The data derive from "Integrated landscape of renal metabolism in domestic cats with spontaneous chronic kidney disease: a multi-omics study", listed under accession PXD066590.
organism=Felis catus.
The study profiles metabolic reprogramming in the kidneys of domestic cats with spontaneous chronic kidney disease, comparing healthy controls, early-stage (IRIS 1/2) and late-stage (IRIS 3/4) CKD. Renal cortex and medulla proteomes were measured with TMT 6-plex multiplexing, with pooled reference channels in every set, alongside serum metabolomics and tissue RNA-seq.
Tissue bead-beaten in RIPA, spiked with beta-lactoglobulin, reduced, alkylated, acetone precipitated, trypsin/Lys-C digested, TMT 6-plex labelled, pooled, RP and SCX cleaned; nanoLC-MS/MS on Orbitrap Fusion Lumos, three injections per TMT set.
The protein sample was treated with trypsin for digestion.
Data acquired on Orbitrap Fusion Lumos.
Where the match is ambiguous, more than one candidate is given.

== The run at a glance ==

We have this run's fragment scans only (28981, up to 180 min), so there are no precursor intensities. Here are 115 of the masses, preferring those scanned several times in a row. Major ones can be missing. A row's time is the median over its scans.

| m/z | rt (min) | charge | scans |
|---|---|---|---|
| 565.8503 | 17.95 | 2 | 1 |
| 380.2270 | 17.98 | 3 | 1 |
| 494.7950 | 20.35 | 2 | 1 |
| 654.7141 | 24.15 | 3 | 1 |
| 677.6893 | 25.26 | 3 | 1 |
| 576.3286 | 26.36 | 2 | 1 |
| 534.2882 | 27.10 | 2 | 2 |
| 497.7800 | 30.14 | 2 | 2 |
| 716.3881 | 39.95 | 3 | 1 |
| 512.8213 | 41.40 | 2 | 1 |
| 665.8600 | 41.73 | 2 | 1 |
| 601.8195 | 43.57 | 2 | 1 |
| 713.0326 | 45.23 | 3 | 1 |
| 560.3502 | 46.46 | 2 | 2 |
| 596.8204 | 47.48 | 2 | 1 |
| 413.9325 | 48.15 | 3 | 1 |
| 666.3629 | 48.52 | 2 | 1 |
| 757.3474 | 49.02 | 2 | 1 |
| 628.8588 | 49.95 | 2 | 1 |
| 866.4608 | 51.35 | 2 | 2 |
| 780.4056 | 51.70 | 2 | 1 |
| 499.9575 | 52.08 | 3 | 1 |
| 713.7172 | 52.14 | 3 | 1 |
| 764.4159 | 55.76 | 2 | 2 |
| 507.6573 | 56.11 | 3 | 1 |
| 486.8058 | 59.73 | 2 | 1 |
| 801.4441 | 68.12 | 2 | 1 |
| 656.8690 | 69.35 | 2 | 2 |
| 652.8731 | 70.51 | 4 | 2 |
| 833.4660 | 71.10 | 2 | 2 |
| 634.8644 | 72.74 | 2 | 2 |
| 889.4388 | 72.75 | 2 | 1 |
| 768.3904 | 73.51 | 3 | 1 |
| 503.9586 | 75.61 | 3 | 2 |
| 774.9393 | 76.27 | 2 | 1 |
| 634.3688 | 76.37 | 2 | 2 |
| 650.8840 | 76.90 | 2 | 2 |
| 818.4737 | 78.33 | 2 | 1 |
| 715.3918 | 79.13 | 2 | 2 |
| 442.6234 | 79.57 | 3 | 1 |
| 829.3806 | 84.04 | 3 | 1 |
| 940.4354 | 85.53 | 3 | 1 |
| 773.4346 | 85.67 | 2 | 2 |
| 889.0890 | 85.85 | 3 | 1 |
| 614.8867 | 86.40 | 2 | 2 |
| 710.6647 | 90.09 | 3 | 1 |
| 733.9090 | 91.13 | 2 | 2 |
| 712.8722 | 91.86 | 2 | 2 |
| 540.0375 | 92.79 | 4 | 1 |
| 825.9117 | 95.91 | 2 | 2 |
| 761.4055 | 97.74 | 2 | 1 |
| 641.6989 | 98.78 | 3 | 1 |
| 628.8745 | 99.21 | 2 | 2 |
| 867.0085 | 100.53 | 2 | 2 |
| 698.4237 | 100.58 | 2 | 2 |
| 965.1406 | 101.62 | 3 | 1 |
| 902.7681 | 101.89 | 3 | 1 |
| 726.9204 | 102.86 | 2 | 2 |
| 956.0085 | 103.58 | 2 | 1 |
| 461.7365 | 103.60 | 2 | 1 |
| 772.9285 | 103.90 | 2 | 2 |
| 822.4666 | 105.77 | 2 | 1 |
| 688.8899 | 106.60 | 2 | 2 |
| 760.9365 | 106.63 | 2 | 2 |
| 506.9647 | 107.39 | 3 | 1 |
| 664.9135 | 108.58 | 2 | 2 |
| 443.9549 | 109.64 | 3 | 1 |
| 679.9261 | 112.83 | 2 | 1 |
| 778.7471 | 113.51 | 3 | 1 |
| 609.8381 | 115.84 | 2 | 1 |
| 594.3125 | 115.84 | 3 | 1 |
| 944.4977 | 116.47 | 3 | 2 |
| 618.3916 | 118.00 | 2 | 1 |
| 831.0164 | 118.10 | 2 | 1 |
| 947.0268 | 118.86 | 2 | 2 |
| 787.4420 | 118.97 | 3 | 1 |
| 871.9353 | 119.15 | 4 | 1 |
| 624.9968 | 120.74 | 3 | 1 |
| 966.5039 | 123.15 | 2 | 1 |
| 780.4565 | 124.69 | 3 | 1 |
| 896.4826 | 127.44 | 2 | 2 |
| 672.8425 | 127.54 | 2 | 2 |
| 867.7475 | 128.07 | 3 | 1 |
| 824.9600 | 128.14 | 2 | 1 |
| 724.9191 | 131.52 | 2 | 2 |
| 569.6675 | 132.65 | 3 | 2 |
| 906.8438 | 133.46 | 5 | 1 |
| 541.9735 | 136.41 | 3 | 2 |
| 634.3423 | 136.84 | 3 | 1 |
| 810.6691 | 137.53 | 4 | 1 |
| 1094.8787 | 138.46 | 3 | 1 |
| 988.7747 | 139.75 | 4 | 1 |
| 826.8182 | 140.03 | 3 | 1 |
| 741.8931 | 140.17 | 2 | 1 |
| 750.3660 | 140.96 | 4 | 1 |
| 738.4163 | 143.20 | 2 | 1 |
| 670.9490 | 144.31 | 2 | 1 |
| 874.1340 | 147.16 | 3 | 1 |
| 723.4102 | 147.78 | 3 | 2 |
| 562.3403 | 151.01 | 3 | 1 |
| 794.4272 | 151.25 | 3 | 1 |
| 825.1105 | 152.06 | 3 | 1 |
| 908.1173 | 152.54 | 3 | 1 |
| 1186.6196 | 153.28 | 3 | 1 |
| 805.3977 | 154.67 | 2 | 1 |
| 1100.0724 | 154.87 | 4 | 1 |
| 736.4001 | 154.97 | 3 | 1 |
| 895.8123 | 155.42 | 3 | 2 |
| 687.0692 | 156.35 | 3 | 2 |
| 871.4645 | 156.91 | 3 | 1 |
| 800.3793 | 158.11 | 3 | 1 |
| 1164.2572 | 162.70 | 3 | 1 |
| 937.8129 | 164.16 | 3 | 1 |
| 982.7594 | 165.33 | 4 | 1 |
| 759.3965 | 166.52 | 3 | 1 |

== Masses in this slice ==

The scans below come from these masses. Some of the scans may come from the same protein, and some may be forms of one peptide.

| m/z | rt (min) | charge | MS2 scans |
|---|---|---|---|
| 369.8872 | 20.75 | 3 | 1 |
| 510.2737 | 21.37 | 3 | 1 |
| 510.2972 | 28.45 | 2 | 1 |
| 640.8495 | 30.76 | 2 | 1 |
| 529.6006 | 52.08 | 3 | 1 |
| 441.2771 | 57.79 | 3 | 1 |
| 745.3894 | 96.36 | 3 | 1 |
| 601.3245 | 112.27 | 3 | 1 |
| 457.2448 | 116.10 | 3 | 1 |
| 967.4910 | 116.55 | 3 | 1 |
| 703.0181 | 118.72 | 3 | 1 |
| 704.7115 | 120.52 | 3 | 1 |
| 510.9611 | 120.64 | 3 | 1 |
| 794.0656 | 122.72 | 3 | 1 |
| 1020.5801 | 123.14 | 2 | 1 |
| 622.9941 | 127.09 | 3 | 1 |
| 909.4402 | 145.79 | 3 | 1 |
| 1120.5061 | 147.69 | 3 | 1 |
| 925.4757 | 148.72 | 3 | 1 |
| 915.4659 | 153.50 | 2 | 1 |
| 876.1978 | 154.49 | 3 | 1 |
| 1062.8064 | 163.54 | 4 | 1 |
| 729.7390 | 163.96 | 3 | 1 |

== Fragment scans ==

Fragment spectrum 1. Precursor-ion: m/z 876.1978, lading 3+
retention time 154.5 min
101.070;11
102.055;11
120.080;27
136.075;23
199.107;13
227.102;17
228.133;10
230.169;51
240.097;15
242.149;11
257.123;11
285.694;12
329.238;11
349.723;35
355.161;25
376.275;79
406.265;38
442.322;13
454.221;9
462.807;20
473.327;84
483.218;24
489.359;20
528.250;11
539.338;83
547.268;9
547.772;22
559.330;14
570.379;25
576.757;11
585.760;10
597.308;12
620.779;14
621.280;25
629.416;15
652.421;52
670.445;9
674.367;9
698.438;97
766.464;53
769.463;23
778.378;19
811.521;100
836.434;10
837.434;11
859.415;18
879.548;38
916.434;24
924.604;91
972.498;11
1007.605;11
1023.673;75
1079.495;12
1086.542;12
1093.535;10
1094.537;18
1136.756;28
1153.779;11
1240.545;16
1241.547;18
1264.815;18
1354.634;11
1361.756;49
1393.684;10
Matched peaks: 101.070 (imm(Q)), 102.055 (imm(E)), 136.075 (imm(Y)), 199.107 (int(PE-CO)), 227.102 (int(PE)), 228.133 (int(LN)), 230.169 (intact tag), 242.149 (int(LQ)), 257.123 (int(QQ)), 329.238 (b1), 355.161 (int(QPE)), 376.275 (y1), 442.322 (b2), 483.218 (int(QPEQ)), 539.338 (y2), 570.379 (b3), 652.421 (y3), 670.445 (a4), 698.438 (b4), 766.464 (y4), 811.521 (b5), 879.548 (y5), 924.604 (b6), 1007.605 (y6), 1023.673 (b7), 1136.756 (b8), 1264.815 (b9), 1361.756 (y9)
Top candidate: (+229.16)-VLQQLLVLQPEQQLNIYK(+229.16) via the M+1 peak (very strong, 99%)
Protein: Phosphatidate cytidylyltransferase (CDS1, A0ABI7ZXT1)

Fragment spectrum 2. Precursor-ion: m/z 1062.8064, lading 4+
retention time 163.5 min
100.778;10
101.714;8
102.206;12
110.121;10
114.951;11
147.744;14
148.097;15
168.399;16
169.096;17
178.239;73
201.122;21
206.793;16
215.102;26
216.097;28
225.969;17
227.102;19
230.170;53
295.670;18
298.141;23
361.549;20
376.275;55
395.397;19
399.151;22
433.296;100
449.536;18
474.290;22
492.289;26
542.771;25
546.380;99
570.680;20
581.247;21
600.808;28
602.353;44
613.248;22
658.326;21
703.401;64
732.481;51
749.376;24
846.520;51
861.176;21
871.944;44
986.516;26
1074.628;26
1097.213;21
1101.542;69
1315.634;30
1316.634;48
Matched peaks: 169.096 (int(PA)), 201.122 (int(VT)), 215.102 (int(DV)), 216.097 (int(TN)), 227.102 (int(EP)), 230.170 (intact tag), 298.141 (int(EPA)), 376.275 (y1), 399.151 (int(PDAD)), 433.296 (y2), 474.290 (b2), 546.380 (y3), 602.353 (b3), 613.248 (int(PDADVD)), 703.401 (b4), 732.481 (y5), 846.520 (y6), 986.516 (b7), 1074.628 (y8), 1101.542 (b8), 1315.634 (b10), 1316.634 (b10 M+1)
Top candidate: (+229.16)-MIQTPDADVDVTNIIQADEPAAFSTSTLDLNSVLGK(+229.16) (strong, 90%)
Protein: Aminoacyl tRNA synthase complex-interacting multifunctional protein 2 (AIMP2, A0ABI7WM67)

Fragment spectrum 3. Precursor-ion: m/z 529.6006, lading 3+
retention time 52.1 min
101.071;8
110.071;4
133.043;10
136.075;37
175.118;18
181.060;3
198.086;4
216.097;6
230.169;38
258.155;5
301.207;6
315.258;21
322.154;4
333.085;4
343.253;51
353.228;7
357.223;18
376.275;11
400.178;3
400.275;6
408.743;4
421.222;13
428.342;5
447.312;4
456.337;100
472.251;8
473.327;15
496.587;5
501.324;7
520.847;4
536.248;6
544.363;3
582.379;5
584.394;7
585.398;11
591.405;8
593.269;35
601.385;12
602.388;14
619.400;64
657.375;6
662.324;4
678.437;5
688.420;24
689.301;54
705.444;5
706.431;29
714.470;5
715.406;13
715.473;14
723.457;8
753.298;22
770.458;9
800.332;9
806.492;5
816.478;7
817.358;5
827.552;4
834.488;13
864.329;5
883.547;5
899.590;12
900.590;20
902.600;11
Matched peaks: 101.071 (imm(Q)), 133.043 (imm(C(cam))), 136.075 (imm(Y)), 175.118 (y1), 198.086 (int(SQ-H2O)), 216.097 (int(SQ)), 230.169 (intact tag), 258.155 (y2-CH4SO), 315.258 (a1), 322.154 (y2), 333.085 (int(C(+57.02)GD)), 343.253 (b1), 357.223 (y3-CH4SO), 421.222 (y3), 428.342 (a2), 456.337 (b2), 472.251 (y4-CH4SO), 536.248 (y4), 591.405 (a3), 593.269 (y5), 601.385 (b3-H2O), 619.400 (b3), 678.437 (a4), 688.420 (b4-H2O), 689.301 (y6-CH4SO), 706.431 (b4), 753.298 (y6), 806.492 (a5), 816.478 (b5-H2O), 817.358 (y7-CH4SO), 834.488 (b5), 864.329 (y7-NH3)
Top candidate: (+229.16)-ILYSQC(+57.02)GDVM(+15.99)R (very strong, 99%)
Protein: EF-hand domain-containing protein (MYL6B, A0ABI7ZTH9)

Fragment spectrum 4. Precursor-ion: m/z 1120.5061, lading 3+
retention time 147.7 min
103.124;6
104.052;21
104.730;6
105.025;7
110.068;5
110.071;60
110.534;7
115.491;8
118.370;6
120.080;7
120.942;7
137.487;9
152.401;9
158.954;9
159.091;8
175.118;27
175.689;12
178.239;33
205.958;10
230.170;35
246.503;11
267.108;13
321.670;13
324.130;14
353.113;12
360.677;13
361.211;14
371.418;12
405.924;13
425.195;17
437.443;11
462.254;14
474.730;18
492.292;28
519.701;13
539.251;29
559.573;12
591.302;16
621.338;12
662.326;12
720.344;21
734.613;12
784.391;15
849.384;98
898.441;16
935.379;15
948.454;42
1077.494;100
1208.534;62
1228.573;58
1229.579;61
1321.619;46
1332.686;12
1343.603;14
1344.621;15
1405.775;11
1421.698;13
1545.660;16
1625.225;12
Matched peaks: 104.052 (imm(M)), 110.071 (imm(H)), 120.080 (imm(F)), 175.118 (y1), 230.170 (intact tag), 267.108 (int(HE)), 324.130 (int(GHE)), 361.211 (b1), 462.254 (b2), 492.292 (y4), 591.302 (b3), 621.338 (y5), 720.344 (b4), 784.391 (y6), 849.384 (b5), 898.441 (y7), 948.454 (b6), 1077.494 (b7), 1208.534 (b8), 1228.573 (y10), 1229.579 (y10 M+1), 1321.619 (b9), 1343.603 (y11), 1545.660 (y13)
Top candidate: (+229.16)-MTEEEVEMLVAGHEDSN(+0.98)GC(+57.02)INYEAFVR (weak, 40%) or something unlisted (weak, 60%)
Protein: a variant or close relative of EF-hand domain-containing protein (MYL6B, A0ABI7ZTH9), if the peptide is right

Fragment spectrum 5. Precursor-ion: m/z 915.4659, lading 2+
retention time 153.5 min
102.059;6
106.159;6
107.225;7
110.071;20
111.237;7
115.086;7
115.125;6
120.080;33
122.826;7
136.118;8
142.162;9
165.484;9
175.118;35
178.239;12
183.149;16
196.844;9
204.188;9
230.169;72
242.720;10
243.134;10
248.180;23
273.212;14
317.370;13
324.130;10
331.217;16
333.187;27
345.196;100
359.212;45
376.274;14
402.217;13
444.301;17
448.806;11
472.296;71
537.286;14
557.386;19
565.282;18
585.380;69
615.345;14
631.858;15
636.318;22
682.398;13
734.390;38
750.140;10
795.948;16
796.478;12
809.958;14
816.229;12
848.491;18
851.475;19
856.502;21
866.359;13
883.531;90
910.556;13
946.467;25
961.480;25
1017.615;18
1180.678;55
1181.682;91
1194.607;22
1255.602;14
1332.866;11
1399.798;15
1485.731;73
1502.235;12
Matched peaks: 120.080 (imm(F)), 175.118 (y1), 230.169 (intact tag), 333.187 (y3), 345.196 (b1), 402.217 (b2), 537.286 (a3), 565.282 (b3), 636.318 (b4), 961.480 (b7), 1194.607 (y10), 1485.731 (y13)
Top candidate: (+229.16)-N(+0.98)GYAPVEFFLEGTR (very strong, 99%)
Protein: Dihydroxyacetone phosphate acyltransferase (GNPAT, A0ABI7XL19)

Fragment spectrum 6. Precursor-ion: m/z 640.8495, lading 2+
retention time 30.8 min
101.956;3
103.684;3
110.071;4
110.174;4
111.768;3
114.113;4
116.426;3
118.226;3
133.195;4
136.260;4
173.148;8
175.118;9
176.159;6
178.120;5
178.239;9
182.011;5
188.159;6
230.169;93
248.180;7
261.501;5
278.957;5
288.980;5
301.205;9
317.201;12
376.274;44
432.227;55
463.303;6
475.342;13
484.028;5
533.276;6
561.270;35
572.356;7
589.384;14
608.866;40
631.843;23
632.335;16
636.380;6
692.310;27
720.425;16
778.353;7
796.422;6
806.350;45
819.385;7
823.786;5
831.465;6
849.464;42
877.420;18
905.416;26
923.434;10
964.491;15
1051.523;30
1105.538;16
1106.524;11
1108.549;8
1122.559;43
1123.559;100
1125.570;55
Matched peaks: 230.169 (intact tag), 317.201 (b1), 376.274 (y1), 432.227 (b2), 475.342 (y2), 533.276 (a3), 561.270 (b3), 572.356 (y3-NH3), 589.384 (y3), 631.843 (p-H2O 2+), 632.335 (p-NH3 2+), 692.310 (b4), 720.425 (y4), 778.353 (a5), 806.350 (b5), 849.464 (y5), 877.420 (a6), 905.416 (b6), 964.491 (y6)
Top candidate: (+229.16)-SDEMNVK(+229.16) (very strong, 99%)
Protein: EF-hand domain-containing protein (MYL6B, A0ABI7ZTH9)

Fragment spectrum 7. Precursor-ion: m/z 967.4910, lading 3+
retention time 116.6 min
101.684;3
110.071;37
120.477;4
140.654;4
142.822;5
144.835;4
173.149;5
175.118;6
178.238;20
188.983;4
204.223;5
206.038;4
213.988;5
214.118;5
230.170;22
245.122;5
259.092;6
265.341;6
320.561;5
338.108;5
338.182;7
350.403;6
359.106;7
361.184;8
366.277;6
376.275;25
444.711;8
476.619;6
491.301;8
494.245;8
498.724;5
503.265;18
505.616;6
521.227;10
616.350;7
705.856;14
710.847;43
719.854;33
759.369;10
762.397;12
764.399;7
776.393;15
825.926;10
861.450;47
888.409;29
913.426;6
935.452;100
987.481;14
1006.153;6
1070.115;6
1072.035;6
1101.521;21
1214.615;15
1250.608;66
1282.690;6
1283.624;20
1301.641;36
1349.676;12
Matched peaks: 110.071 (imm(H)), 214.118 (int(VN)), 230.170 (intact tag), 259.092 (int(EE)), 338.182 (int(LSH)), 376.275 (y1), 491.301 (y2), 710.847 (b11-H2O 2+), 719.854 (b11 2+), 759.369 (b5), 764.399 (y5), 776.393 (b12 2+), 825.926 (b13 2+), 861.450 (y6), 888.409 (b6), 987.481 (b7), 1101.521 (b8), 1214.615 (b9), 1250.608 (y9), 1283.624 (b10-H2O), 1301.641 (b10), 1349.676 (y10)
Top candidate: (+229.16)-DTPSEEVNLSHIVPYEPGSEDK(+229.16) (very strong, 99%)
Protein: MIT domain-containing protein (SPART, A0ABI7ZCJ8)

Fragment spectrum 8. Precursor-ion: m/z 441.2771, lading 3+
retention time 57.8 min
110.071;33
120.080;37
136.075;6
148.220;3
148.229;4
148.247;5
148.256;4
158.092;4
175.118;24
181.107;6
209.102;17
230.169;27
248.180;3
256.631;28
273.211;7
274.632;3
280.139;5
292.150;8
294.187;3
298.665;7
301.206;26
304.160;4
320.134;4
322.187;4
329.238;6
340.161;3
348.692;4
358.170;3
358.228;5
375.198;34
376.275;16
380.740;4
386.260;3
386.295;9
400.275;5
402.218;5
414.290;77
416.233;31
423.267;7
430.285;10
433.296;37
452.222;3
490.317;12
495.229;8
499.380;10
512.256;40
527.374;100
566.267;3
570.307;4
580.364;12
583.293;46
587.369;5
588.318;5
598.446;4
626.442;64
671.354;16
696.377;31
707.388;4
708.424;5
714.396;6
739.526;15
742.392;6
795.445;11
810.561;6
Matched peaks: 110.071 (imm(H)), 158.092 (y1-NH3), 175.118 (y1), 181.107 (int(AH-CO)), 209.102 (int(AH)), 230.169 (intact tag), 256.631 (y4 2+), 273.211 (a1), 280.139 (int(AHA)), 292.150 (y5 2+), 301.206 (b1), 304.160 (y2), 322.187 (int(LAH)), 348.692 (y6 2+), 358.170 (y3-NH3), 375.198 (y3), 386.295 (a2), 414.290 (b2), 495.229 (y4-NH3), 499.380 (a3), 512.256 (y4), 527.374 (b3), 566.267 (y5-NH3), 583.293 (y5), 598.446 (a4), 626.442 (b4), 696.377 (y6), 739.526 (b5), 795.445 (y7), 810.561 (b6)
Top candidate: (+229.16)-ALIVLAHAER (very strong, 99%)
Protein: NAD(P)H dehydrogenase [quinone] 1 (NQO1, A0ABI7WB18)

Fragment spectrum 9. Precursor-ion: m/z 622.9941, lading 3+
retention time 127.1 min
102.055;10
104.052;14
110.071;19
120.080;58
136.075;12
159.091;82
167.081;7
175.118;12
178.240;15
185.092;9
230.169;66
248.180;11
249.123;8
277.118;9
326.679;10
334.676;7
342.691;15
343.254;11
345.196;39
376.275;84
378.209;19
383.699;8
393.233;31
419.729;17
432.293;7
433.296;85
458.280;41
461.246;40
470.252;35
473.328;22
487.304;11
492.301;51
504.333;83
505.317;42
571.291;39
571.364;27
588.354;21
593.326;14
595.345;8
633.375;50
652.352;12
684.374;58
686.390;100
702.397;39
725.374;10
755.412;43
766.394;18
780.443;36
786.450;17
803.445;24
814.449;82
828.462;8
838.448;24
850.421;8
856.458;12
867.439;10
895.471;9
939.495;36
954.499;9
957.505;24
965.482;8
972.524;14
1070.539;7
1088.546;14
Matched peaks: 102.055 (imm(E)), 104.052 (imm(M)), 159.091 (imm(W)), 230.169 (intact tag), 326.679 (y3 2+), 345.196 (b1), 376.275 (y1), 383.699 (y4 2+), 458.280 (b2), 487.304 (y2-H2O), 505.317 (y2), 571.364 (b3), 588.354 (y3-CH4SO), 652.352 (y3), 686.390 (b4), 702.397 (y4-CH4SO), 766.394 (y4), 786.450 (a5), 803.445 (y5-CH4SO), 814.449 (b5), 850.421 (y5-NH3), 867.439 (y5)
Top candidate: (+229.16)-DILDQWTNM(+15.99)EK(+229.16) (very strong, 99%)
Protein: medium-chain acyl-CoA ligase (ACSM3, A0ABI7Z0V5)

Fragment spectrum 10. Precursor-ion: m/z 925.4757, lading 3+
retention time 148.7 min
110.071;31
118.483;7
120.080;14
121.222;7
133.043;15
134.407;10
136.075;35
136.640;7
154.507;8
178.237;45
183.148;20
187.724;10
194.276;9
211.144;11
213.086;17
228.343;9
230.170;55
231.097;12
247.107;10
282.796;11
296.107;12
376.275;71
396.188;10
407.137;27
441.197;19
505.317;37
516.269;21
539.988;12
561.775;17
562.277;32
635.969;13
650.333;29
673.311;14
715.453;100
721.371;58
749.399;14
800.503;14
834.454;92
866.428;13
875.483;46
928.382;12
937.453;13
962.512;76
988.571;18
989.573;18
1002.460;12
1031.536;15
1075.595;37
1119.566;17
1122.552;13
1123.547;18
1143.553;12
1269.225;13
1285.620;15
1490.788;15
Matched peaks: 133.043 (imm(C(cam))), 136.075 (imm(Y)), 183.148 (int(PI-CO)), 211.144 (int(PI)), 213.086 (int(TE-H2O)), 230.170 (intact tag), 231.097 (int(TE)), 376.275 (y1), 505.317 (y2), 650.333 (b3), 715.453 (y4), 721.371 (b4), 834.454 (b5), 875.483 (y5), 962.512 (b6), 988.571 (y6), 989.573 (y6 M+1), 1075.595 (y7), 1122.552 (b7), 1123.547 (b7 M+1)
Top candidate: (+229.16)-YEQAIQC(+57.02)YTEAISLC(+57.02)PIEK(+229.16) (very strong, 99%)
Protein: Translocase of outer mitochondrial membrane 70 (TOMM70, A0ABI7X7H0)

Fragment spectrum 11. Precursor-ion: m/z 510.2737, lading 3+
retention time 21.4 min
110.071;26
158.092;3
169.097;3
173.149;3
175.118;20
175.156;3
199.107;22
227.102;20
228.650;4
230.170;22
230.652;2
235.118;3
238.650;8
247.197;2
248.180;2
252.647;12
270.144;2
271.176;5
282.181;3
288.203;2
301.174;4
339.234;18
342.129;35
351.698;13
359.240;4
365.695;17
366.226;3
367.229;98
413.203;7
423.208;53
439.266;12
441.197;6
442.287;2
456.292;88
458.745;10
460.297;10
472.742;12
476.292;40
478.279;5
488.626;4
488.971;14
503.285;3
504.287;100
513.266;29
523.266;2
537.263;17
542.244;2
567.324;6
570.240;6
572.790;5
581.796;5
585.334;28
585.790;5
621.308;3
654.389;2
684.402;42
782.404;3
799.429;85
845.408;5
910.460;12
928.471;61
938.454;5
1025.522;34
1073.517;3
Matched peaks: 110.071 (imm(H)), 158.092 (y1-NH3), 169.097 (int(PA)), 175.118 (y1), 199.107 (int(PE-CO)), 227.102 (int(PE)), 228.650 (y4 2+), 230.170 (intact tag), 235.118 (int(HP)), 252.647 (b2 2+), 271.176 (y2-NH3), 282.181 (int(PAL)), 288.203 (y2), 301.174 (b3 2+), 339.234 (a1), 342.129 (int(PED)), 359.240 (y3), 365.695 (b4 2+), 367.229 (b1), 423.208 (b5 2+), 439.266 (y4-NH3), 441.197 (int(PEDV)), 456.292 (y4), 472.742 (b6 2+), 476.292 (a2), 504.287 (b2), 513.266 (y9 2+), 537.263 (b7 2+), 567.324 (y5-H2O), 570.240 (int(PEDVE)), 572.790 (y10-H2O 2+), 581.796 (y10 2+), 585.334 (y5), 585.790 (b8 2+), 621.308 (b9 2+), 684.402 (y6), 782.404 (y7-NH3), 799.429 (y7), 845.408 (b5), 910.460 (y8-H2O), 928.471 (y8), 1025.522 (y9), 1073.517 (b7)
Top candidate: (+229.16)-HHPEDVEPALR (very strong, 99%)
Protein: Aldo-keto reductase family 1 member A1 (AKR1A1, A0ABI8A0B5)

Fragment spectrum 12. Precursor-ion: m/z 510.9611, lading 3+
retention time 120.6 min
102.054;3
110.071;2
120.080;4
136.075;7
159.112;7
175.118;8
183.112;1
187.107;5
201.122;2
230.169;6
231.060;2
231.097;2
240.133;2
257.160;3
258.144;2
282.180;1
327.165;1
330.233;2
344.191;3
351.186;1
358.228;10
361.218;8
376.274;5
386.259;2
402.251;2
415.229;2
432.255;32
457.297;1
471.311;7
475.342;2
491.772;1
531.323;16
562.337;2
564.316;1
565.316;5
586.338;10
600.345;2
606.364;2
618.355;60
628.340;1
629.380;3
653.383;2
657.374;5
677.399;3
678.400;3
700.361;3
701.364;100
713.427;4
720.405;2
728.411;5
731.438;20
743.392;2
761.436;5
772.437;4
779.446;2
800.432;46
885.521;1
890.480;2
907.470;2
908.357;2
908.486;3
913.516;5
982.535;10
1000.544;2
Matched peaks: 159.112 (int(SV-CO)), 175.118 (y1), 183.112 (int(LS-H2O)), 187.107 (int(SV)), 201.122 (int(LS)), 230.169 (intact tag), 231.060 (int(DD)), 240.133 (int(SVA-H2O)), 257.160 (y2-NH3), 258.144 (int(SVA)), 330.233 (a1), 344.191 (y3-NH3), 358.228 (b1), 361.218 (y3), 415.229 (y4-NH3), 432.255 (y4), 471.311 (b2), 531.323 (y5), 586.338 (b3), 600.345 (y6-H2O), 618.355 (y6), 701.364 (b4), 713.427 (y7-H2O), 731.438 (y7), 772.437 (a5), 800.432 (b5), 885.521 (a6), 913.516 (b6), 982.535 (b7-H2O), 1000.544 (b7)
Top candidate: (+229.16)-QIDDVLSVASVR (very strong, 99%)
Protein: Aldo-keto reductase family 1 member A1 (AKR1A1, A0ABI8A0B5)

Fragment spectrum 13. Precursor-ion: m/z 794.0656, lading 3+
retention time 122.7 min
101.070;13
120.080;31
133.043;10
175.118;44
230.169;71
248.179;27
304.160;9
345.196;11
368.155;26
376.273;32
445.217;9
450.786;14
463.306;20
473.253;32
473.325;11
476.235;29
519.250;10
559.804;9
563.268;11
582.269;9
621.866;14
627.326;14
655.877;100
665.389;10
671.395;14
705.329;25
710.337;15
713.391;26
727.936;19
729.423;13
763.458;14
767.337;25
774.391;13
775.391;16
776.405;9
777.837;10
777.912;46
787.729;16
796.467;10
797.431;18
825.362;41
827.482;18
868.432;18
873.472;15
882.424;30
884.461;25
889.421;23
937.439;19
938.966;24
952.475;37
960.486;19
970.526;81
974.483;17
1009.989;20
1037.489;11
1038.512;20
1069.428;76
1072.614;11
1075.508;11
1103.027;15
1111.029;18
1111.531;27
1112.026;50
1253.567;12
Matched peaks: -
Top candidate: none found

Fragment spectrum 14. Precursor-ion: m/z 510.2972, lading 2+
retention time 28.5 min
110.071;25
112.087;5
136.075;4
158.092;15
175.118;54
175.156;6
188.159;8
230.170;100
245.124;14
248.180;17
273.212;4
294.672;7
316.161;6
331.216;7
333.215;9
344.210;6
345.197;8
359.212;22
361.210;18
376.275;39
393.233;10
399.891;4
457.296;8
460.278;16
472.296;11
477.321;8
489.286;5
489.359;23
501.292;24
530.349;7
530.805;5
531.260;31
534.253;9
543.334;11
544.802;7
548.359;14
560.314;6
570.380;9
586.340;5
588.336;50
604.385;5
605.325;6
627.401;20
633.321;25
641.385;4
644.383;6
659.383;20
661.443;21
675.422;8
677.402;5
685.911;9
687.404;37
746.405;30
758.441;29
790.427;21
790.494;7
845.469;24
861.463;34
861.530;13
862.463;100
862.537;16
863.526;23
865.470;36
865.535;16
Matched peaks: 112.087 (imm(R-NH3)), 158.092 (y1-NH3), 175.118 (y1), 230.170 (intact tag), 245.124 (y2-NH3), 316.161 (y3-NH3), 333.215 (a1), 361.210 (b1), 460.278 (b2), 501.292 (p-H2O 2+), 560.314 (y5), 588.336 (b3), 659.383 (y6), 687.404 (b4), 758.441 (b5), 845.469 (b6)
Top candidate: (+229.16)-MVQVASR (very strong, 99%)
Protein: Xanthine dehydrogenase/oxidase (XDH, Q9MYW6)

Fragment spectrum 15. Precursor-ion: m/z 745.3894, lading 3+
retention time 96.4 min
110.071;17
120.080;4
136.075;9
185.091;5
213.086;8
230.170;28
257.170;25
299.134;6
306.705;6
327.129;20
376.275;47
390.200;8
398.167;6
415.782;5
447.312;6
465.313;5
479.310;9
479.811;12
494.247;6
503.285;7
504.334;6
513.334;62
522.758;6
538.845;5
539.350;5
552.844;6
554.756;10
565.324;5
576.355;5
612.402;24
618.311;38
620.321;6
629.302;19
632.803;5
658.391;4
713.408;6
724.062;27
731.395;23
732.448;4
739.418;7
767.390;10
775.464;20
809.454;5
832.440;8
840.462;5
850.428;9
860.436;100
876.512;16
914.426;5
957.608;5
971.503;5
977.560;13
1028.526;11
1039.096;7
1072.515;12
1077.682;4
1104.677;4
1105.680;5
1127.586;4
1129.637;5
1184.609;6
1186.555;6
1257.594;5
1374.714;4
Matched peaks: 110.071 (imm(H)), 136.075 (imm(Y)), 185.091 (int(PD-CO)), 213.086 (int(PD)), 230.170 (intact tag), 257.170 (y2 2+), 306.705 (y3 2+), 327.129 (int(PDN)), 376.275 (y1), 390.200 (b1), 398.167 (int(PDNA)), 503.285 (b2), 513.334 (y2), 612.402 (y3), 618.311 (b3), 731.395 (b4), 775.464 (y4), 832.440 (a5), 860.436 (b5), 876.512 (y5), 977.560 (y6), 1072.515 (b7), 1186.555 (b8), 1257.594 (b9), 1374.714 (y10)
Top candidate: (+229.16)-C(+57.02)IDLEPDNATTYVHK(+229.16) (very strong, 99%)
Protein: Translocase of outer mitochondrial membrane 70 (TOMM70, A0ABI7X7H0)

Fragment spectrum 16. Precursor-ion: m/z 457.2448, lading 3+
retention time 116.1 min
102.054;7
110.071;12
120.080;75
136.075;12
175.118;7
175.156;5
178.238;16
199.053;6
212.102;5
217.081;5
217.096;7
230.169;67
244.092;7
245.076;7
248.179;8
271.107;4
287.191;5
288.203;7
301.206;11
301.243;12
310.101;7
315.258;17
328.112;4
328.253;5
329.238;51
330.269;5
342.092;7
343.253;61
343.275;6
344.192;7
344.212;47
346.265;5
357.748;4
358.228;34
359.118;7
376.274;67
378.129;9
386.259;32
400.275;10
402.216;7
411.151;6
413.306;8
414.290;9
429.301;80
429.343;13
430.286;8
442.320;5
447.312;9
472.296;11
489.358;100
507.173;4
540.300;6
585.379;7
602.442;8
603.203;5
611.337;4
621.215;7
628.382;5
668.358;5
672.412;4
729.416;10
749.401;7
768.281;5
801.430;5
Matched peaks: 102.054 (imm(E)), 120.080 (imm(F)), 230.169 (intact tag), 359.118 (int(DEN)), 376.274 (y1), 378.129 (b3), 489.358 (y2), 507.173 (b4), 602.442 (y3), 603.203 (b5-H2O), 621.215 (b5), 768.281 (b6)
Top candidate: FDDENFILK(+229.16) (very strong, 99%)
Protein: Peptidyl-prolyl cis-trans isomerase A (PPIA, Q8HXS3)

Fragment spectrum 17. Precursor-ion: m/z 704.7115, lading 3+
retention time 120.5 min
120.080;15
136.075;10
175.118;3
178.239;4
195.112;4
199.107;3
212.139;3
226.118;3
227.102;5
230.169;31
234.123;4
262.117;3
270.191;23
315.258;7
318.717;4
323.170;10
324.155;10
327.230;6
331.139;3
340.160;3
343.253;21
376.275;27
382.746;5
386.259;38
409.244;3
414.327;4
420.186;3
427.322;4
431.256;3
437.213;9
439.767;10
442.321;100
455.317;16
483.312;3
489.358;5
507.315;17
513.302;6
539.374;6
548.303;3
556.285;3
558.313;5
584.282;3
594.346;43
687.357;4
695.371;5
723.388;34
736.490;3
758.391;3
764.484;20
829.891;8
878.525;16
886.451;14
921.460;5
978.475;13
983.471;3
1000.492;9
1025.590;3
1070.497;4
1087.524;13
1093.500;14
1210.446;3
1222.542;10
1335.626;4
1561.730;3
Matched peaks: 120.080 (imm(F)), 136.075 (imm(Y)), 195.112 (int(PP)), 226.118 (int(PQ)), 230.169 (intact tag), 234.123 (int(NF-CO)), 262.117 (int(NF)), 315.258 (a1), 323.170 (int(PPQ)), 340.160 (int(PQN)), 343.253 (b1), 376.275 (y1), 414.327 (a2), 437.213 (int(PPQN)), 442.321 (b2), 507.315 (y2), 539.374 (b3), 584.282 (int(PPQNF)), 594.346 (y3), 723.388 (y4), 736.490 (a5), 764.484 (b5), 878.525 (b6), 886.451 (y5), 983.471 (y6-NH3), 1000.492 (y6), 1025.590 (b7), 1070.497 (y7-NH3), 1087.524 (y7)
Top candidate: (+229.16)-IVPPQNFSNYESMK(+229.16) (very strong, 99%)
Protein: medium-chain acyl-CoA ligase (ACSM3, A0ABI7Z0V5)

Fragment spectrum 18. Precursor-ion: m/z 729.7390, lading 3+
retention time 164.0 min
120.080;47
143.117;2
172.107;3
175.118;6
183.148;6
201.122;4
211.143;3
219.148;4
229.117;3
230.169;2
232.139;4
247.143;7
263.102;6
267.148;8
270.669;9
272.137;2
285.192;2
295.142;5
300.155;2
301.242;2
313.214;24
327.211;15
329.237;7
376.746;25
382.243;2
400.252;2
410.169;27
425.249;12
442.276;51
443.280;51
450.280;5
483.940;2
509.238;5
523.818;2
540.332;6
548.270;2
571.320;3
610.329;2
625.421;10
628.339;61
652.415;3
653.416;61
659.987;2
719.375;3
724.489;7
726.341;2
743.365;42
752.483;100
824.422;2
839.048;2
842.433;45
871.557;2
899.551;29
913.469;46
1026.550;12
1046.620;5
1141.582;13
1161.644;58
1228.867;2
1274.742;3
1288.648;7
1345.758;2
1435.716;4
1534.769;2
Matched peaks: 120.080 (imm(F)), 175.118 (y1), 183.148 (int(PI-CO)), 201.122 (int(DI-CO)), 211.143 (int(PI)), 219.148 (int(VF-CO)), 229.117 (int(DI)), 230.169 (intact tag), 232.139 (y2), 247.143 (int(VF)), 263.102 (int(FD)), 267.148 (int(FF-CO)), 295.142 (int(FF)), 300.155 (int(DIA)), 301.242 (a1), 327.211 (y3-H2O), 329.237 (b1), 410.169 (int(FFD)), 425.249 (y4-NH3), 442.276 (y4), 443.280 (b2), 509.238 (int(VFFD)), 540.332 (b3), 571.320 (y5), 610.329 (y6-H2O), 625.421 (a4), 628.339 (y6), 653.416 (b4), 719.375 (int(PIVFFD)), 724.489 (a5), 726.341 (y7-NH3), 743.365 (y7), 752.483 (b5), 824.422 (y8-H2O), 842.433 (y8), 871.557 (a6), 899.551 (b6), 913.469 (y9), 1026.550 (y10), 1046.620 (b7), 1141.582 (y11), 1161.644 (b8), 1288.648 (y12), 1345.758 (b10), 1435.716 (y13)
Top candidate: (+229.16)-VNPIVFFDIAVDGEPLGR (very strong, 99%)
Protein: Peptidyl-prolyl cis-trans isomerase A (PPIA, Q8HXS3)

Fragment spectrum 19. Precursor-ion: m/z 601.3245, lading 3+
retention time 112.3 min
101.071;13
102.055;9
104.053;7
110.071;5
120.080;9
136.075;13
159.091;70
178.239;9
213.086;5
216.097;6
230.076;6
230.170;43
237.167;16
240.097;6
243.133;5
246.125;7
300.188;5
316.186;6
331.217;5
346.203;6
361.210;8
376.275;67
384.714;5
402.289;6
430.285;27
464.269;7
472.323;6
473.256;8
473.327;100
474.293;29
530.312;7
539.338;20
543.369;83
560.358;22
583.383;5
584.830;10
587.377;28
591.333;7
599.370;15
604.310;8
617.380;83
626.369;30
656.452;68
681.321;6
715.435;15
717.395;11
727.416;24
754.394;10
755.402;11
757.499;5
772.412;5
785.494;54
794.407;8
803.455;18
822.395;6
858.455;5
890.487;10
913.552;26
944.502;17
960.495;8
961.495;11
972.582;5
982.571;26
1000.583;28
Matched peaks: 101.071 (imm(Q)), 104.053 (imm(M)), 136.075 (imm(Y)), 230.170 (intact tag), 361.210 (b1), 376.275 (y1), 474.293 (b2), 539.338 (y2), 587.377 (b3), 626.369 (y3), 715.435 (b4), 727.416 (y4), 858.455 (y5), 944.502 (b6)
Top candidate: (+229.16)-MLIQNDMTSYK(+229.16) (very strong, 99%)
Protein: medium-chain acyl-CoA ligase (ACSM3, A0ABI7Z0V5)

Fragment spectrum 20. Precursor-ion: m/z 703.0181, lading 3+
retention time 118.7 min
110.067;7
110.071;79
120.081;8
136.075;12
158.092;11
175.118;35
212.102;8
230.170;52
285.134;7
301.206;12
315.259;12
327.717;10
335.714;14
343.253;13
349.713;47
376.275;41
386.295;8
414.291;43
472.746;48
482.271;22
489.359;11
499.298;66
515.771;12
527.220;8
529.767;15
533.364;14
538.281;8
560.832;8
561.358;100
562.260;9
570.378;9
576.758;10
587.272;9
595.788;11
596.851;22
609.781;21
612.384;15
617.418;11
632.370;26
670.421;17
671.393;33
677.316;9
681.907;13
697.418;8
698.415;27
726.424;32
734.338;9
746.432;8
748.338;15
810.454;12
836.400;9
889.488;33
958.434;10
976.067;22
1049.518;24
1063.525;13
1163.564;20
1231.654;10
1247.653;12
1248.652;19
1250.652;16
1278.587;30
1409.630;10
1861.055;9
Matched peaks: 110.071 (imm(H)), 120.081 (imm(F)), 136.075 (imm(Y)), 158.092 (y1-NH3), 175.118 (y1), 212.102 (int(PN)), 230.170 (intact tag), 285.134 (int(FH)), 301.206 (b1), 349.713 (b4 2+), 386.295 (a2), 414.291 (b2), 472.746 (b6 2+), 482.271 (y4-NH3), 499.298 (y4), 529.767 (b7 2+), 533.364 (a3), 561.358 (b3), 609.781 (b8 2+), 612.384 (y5), 670.421 (a4), 698.415 (b4), 726.424 (y6), 748.338 (b10 2+), 889.488 (y7), 1049.518 (y8), 1163.564 (y9), 1278.587 (y10), 1409.630 (y11)
Top candidate: (+229.16)-ALFHMDNC(+57.02)YNIPNIR (very strong, 99%)
Protein: Xanthine dehydrogenase/oxidase (XDH, Q9MYW6)

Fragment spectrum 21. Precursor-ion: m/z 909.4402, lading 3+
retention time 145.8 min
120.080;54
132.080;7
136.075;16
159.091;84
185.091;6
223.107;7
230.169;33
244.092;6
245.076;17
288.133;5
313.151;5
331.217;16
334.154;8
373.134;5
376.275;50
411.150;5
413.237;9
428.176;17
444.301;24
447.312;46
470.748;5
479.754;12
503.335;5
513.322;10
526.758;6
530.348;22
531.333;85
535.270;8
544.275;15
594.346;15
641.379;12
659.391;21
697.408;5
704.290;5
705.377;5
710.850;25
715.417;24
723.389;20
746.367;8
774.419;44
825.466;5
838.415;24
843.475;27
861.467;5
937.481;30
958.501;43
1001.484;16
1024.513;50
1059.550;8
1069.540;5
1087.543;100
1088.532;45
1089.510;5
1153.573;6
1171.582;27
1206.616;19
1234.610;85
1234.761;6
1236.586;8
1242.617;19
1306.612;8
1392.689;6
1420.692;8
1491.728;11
Matched peaks: 120.080 (imm(F)), 136.075 (imm(Y)), 159.091 (imm(W)), 185.091 (int(SP)), 230.169 (intact tag), 244.092 (int(QD)), 245.076 (int(DE)), 313.151 (int(PSQ)), 331.217 (b1), 334.154 (int(FW)), 373.134 (int(QDE)), 376.275 (y1), 428.176 (int(PSQD)), 444.301 (b2), 447.312 (y2), 503.335 (a3), 513.322 (b3-H2O), 530.348 (y3-CH4SO), 531.333 (b3), 594.346 (y3), 659.391 (y4-CH4SO), 697.408 (b5-H2O), 704.290 (int(PSQDEF)), 705.377 (y4-H2O), 715.417 (b5), 723.389 (y4), 774.419 (y5-CH4SO), 825.466 (b6-H2O), 838.415 (y5), 843.475 (b6), 937.481 (y6-CH4SO), 958.501 (b7), 1001.484 (y6), 1024.513 (y7-CH4SO), 1059.550 (a8), 1069.540 (b8-H2O), 1087.543 (b8), 1171.582 (y8-CH4SO), 1206.616 (a9), 1234.610 (b9), 1242.617 (y9-CH4SO), 1306.612 (y9), 1392.689 (a10), 1420.692 (b10), 1491.728 (b11)
Top candidate: (+229.16)-TLSPSQDEFWAFSYDEM(+15.99)AK(+229.16) (very strong, 99%)
Protein: Lipase A, lysosomal acid type (LIPA, A0ABI7WC50)

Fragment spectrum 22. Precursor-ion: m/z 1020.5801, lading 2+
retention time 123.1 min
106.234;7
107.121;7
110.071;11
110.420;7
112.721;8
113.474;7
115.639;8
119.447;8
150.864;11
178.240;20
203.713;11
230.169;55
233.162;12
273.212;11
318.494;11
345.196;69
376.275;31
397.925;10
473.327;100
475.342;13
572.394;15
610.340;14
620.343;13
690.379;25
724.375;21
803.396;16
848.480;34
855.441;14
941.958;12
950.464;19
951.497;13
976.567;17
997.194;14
Matched peaks: 230.169 (intact tag), 345.196 (b1), 376.275 (y1), 473.327 (y2), 572.394 (y3), 610.340 (b4), 724.375 (b5), 848.480 (y13 2+), 951.497 (b7), 976.567 (y6)
Top candidate: (+229.16)-DPPANVQLFQEVPK(+229.16) (very strong, 99%)
Protein: Xanthine dehydrogenase/oxidase (XDH, Q9MYW6)

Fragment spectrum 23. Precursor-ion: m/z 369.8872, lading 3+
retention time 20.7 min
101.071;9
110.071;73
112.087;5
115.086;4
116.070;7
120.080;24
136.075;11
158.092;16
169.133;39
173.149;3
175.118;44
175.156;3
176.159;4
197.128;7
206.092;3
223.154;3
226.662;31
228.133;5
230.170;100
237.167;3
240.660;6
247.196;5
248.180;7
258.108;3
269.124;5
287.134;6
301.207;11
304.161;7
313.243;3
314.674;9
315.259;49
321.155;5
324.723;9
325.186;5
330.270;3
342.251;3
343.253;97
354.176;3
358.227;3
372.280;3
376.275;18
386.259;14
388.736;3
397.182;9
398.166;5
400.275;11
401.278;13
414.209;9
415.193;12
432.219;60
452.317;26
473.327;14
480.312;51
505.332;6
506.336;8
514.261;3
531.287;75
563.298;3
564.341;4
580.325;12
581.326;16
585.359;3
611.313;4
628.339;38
Matched peaks: 101.071 (imm(Q)), 110.071 (imm(H)), 112.087 (imm(R-NH3)), 158.092 (y1-NH3), 169.133 (int(PV-CO)), 175.118 (y1), 197.128 (int(PV)), 228.133 (int(VQ)), 230.170 (intact tag), 240.660 (b2 2+), 258.108 (int(QE)), 287.134 (y2-NH3), 304.161 (y2), 314.674 (y5 2+), 315.259 (a1), 325.186 (int(PVQ)), 343.253 (b1), 414.209 (y3-H2O), 415.193 (y3-NH3), 432.219 (y3), 452.317 (a2), 480.312 (b2), 514.261 (y4-NH3), 531.287 (y4), 611.313 (y5-NH3), 628.339 (y5)
Top candidate: (+229.16)-LHPVQER (very strong, 98%)
Protein: Xanthine dehydrogenase/oxidase (XDH, Q9MYW6)

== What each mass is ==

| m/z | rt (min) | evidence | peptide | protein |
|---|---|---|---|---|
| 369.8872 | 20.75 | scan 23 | (+229.16)-LHPVQER | XDH |
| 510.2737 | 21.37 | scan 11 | (+229.16)-HHPEDVEPALR | AKR1A1 |
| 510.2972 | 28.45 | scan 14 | (+229.16)-MVQVASR | XDH |
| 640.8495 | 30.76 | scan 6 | (+229.16)-SDEMNVK(+229.16) | MYL6B |
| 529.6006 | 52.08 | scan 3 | (+229.16)-ILYSQC(+57.02)GDVM(+15.99)R | MYL6B |
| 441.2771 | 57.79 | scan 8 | (+229.16)-ALIVLAHAER | NQO1 |
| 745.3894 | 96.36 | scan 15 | (+229.16)-C(+57.02)IDLEPDNATTYVHK(+229.16) | TOMM70 |
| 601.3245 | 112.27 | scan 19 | (+229.16)-MLIQNDMTSYK(+229.16) | ACSM3 |
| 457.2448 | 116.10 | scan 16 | FDDENFILK(+229.16) | PPIA |
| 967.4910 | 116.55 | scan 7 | (+229.16)-DTPSEEVNLSHIVPYEPGSEDK(+229.16) | SPART |
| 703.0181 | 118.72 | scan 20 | (+229.16)-ALFHMDNC(+57.02)YNIPNIR | XDH |
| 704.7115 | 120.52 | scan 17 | (+229.16)-IVPPQNFSNYESMK(+229.16) | ACSM3 |
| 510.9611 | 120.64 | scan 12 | (+229.16)-QIDDVLSVASVR | AKR1A1 |
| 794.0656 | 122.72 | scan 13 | unlabelled | - |
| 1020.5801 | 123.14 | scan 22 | (+229.16)-DPPANVQLFQEVPK(+229.16) | XDH |
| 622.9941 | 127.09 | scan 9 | (+229.16)-DILDQWTNM(+15.99)EK(+229.16) | ACSM3 |
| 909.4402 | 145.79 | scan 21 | (+229.16)-TLSPSQDEFWAFSYDEM(+15.99)AK(+229.16) | LIPA |
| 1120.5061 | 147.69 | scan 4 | (+229.16)-MTEEEVEMLVAGHEDSN(+0.98)GC(+57.02)INYEAFVR (only a guess) | a variant or close relative of MYL6B, if the peptide is right |
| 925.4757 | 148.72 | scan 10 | (+229.16)-YEQAIQC(+57.02)YTEAISLC(+57.02)PIEK(+229.16) | TOMM70 |
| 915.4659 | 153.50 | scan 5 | (+229.16)-N(+0.98)GYAPVEFFLEGTR | GNPAT |
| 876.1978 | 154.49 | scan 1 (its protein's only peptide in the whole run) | (+229.16)-VLQQLLVLQPEQQLNIYK(+229.16) via the M+1 peak | CDS1 (rests on one peptide) |
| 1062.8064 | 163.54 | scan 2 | (+229.16)-MIQTPDADVDVTNIIQADEPAAFSTSTLDLNSVLGK(+229.16) | AIMP2 |
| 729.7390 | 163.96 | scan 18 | (+229.16)-VNPIVFFDIAVDGEPLGR | PPIA |

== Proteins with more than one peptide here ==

- Scans 3 and 6: 2 peptides of EF-hand domain-containing protein (MYL6B, A0ABI7ZTH9). These scans cover residues 27-37 and 57-63 of its 151 residues. Scan 4 may belong here too.
- Scans 9, 17 and 19: 3 peptides of medium-chain acyl-CoA ligase (ACSM3, A0ABI7Z0V5). These scans cover residues 34-47, 63-73 and 332-342 of its 586 residues.
- Scans 10 and 15: 2 peptides of Translocase of outer mitochondrial membrane 70 (TOMM70, A0ABI7X7H0). These scans cover residues 131-149 and 503-517 of its 609 residues.
- Scans 11 and 12: 2 peptides of Aldo-keto reductase family 1 member A1 (AKR1A1, A0ABI8A0B5). These scans cover residues 86-96 and 168-179 of its 325 residues.
- Scans 14, 20, 22 and 23: 4 peptides of Xanthine dehydrogenase/oxidase (XDH, Q9MYW6). These scans cover residues 98-104, 551-564, 880-894 and 1045-1051 of its 1331 residues.
- Scans 16 and 18: 2 peptides of Peptidyl-prolyl cis-trans isomerase A (PPIA, Q8HXS3). These scans cover residues 2-19 and 83-91 of its 164 residues.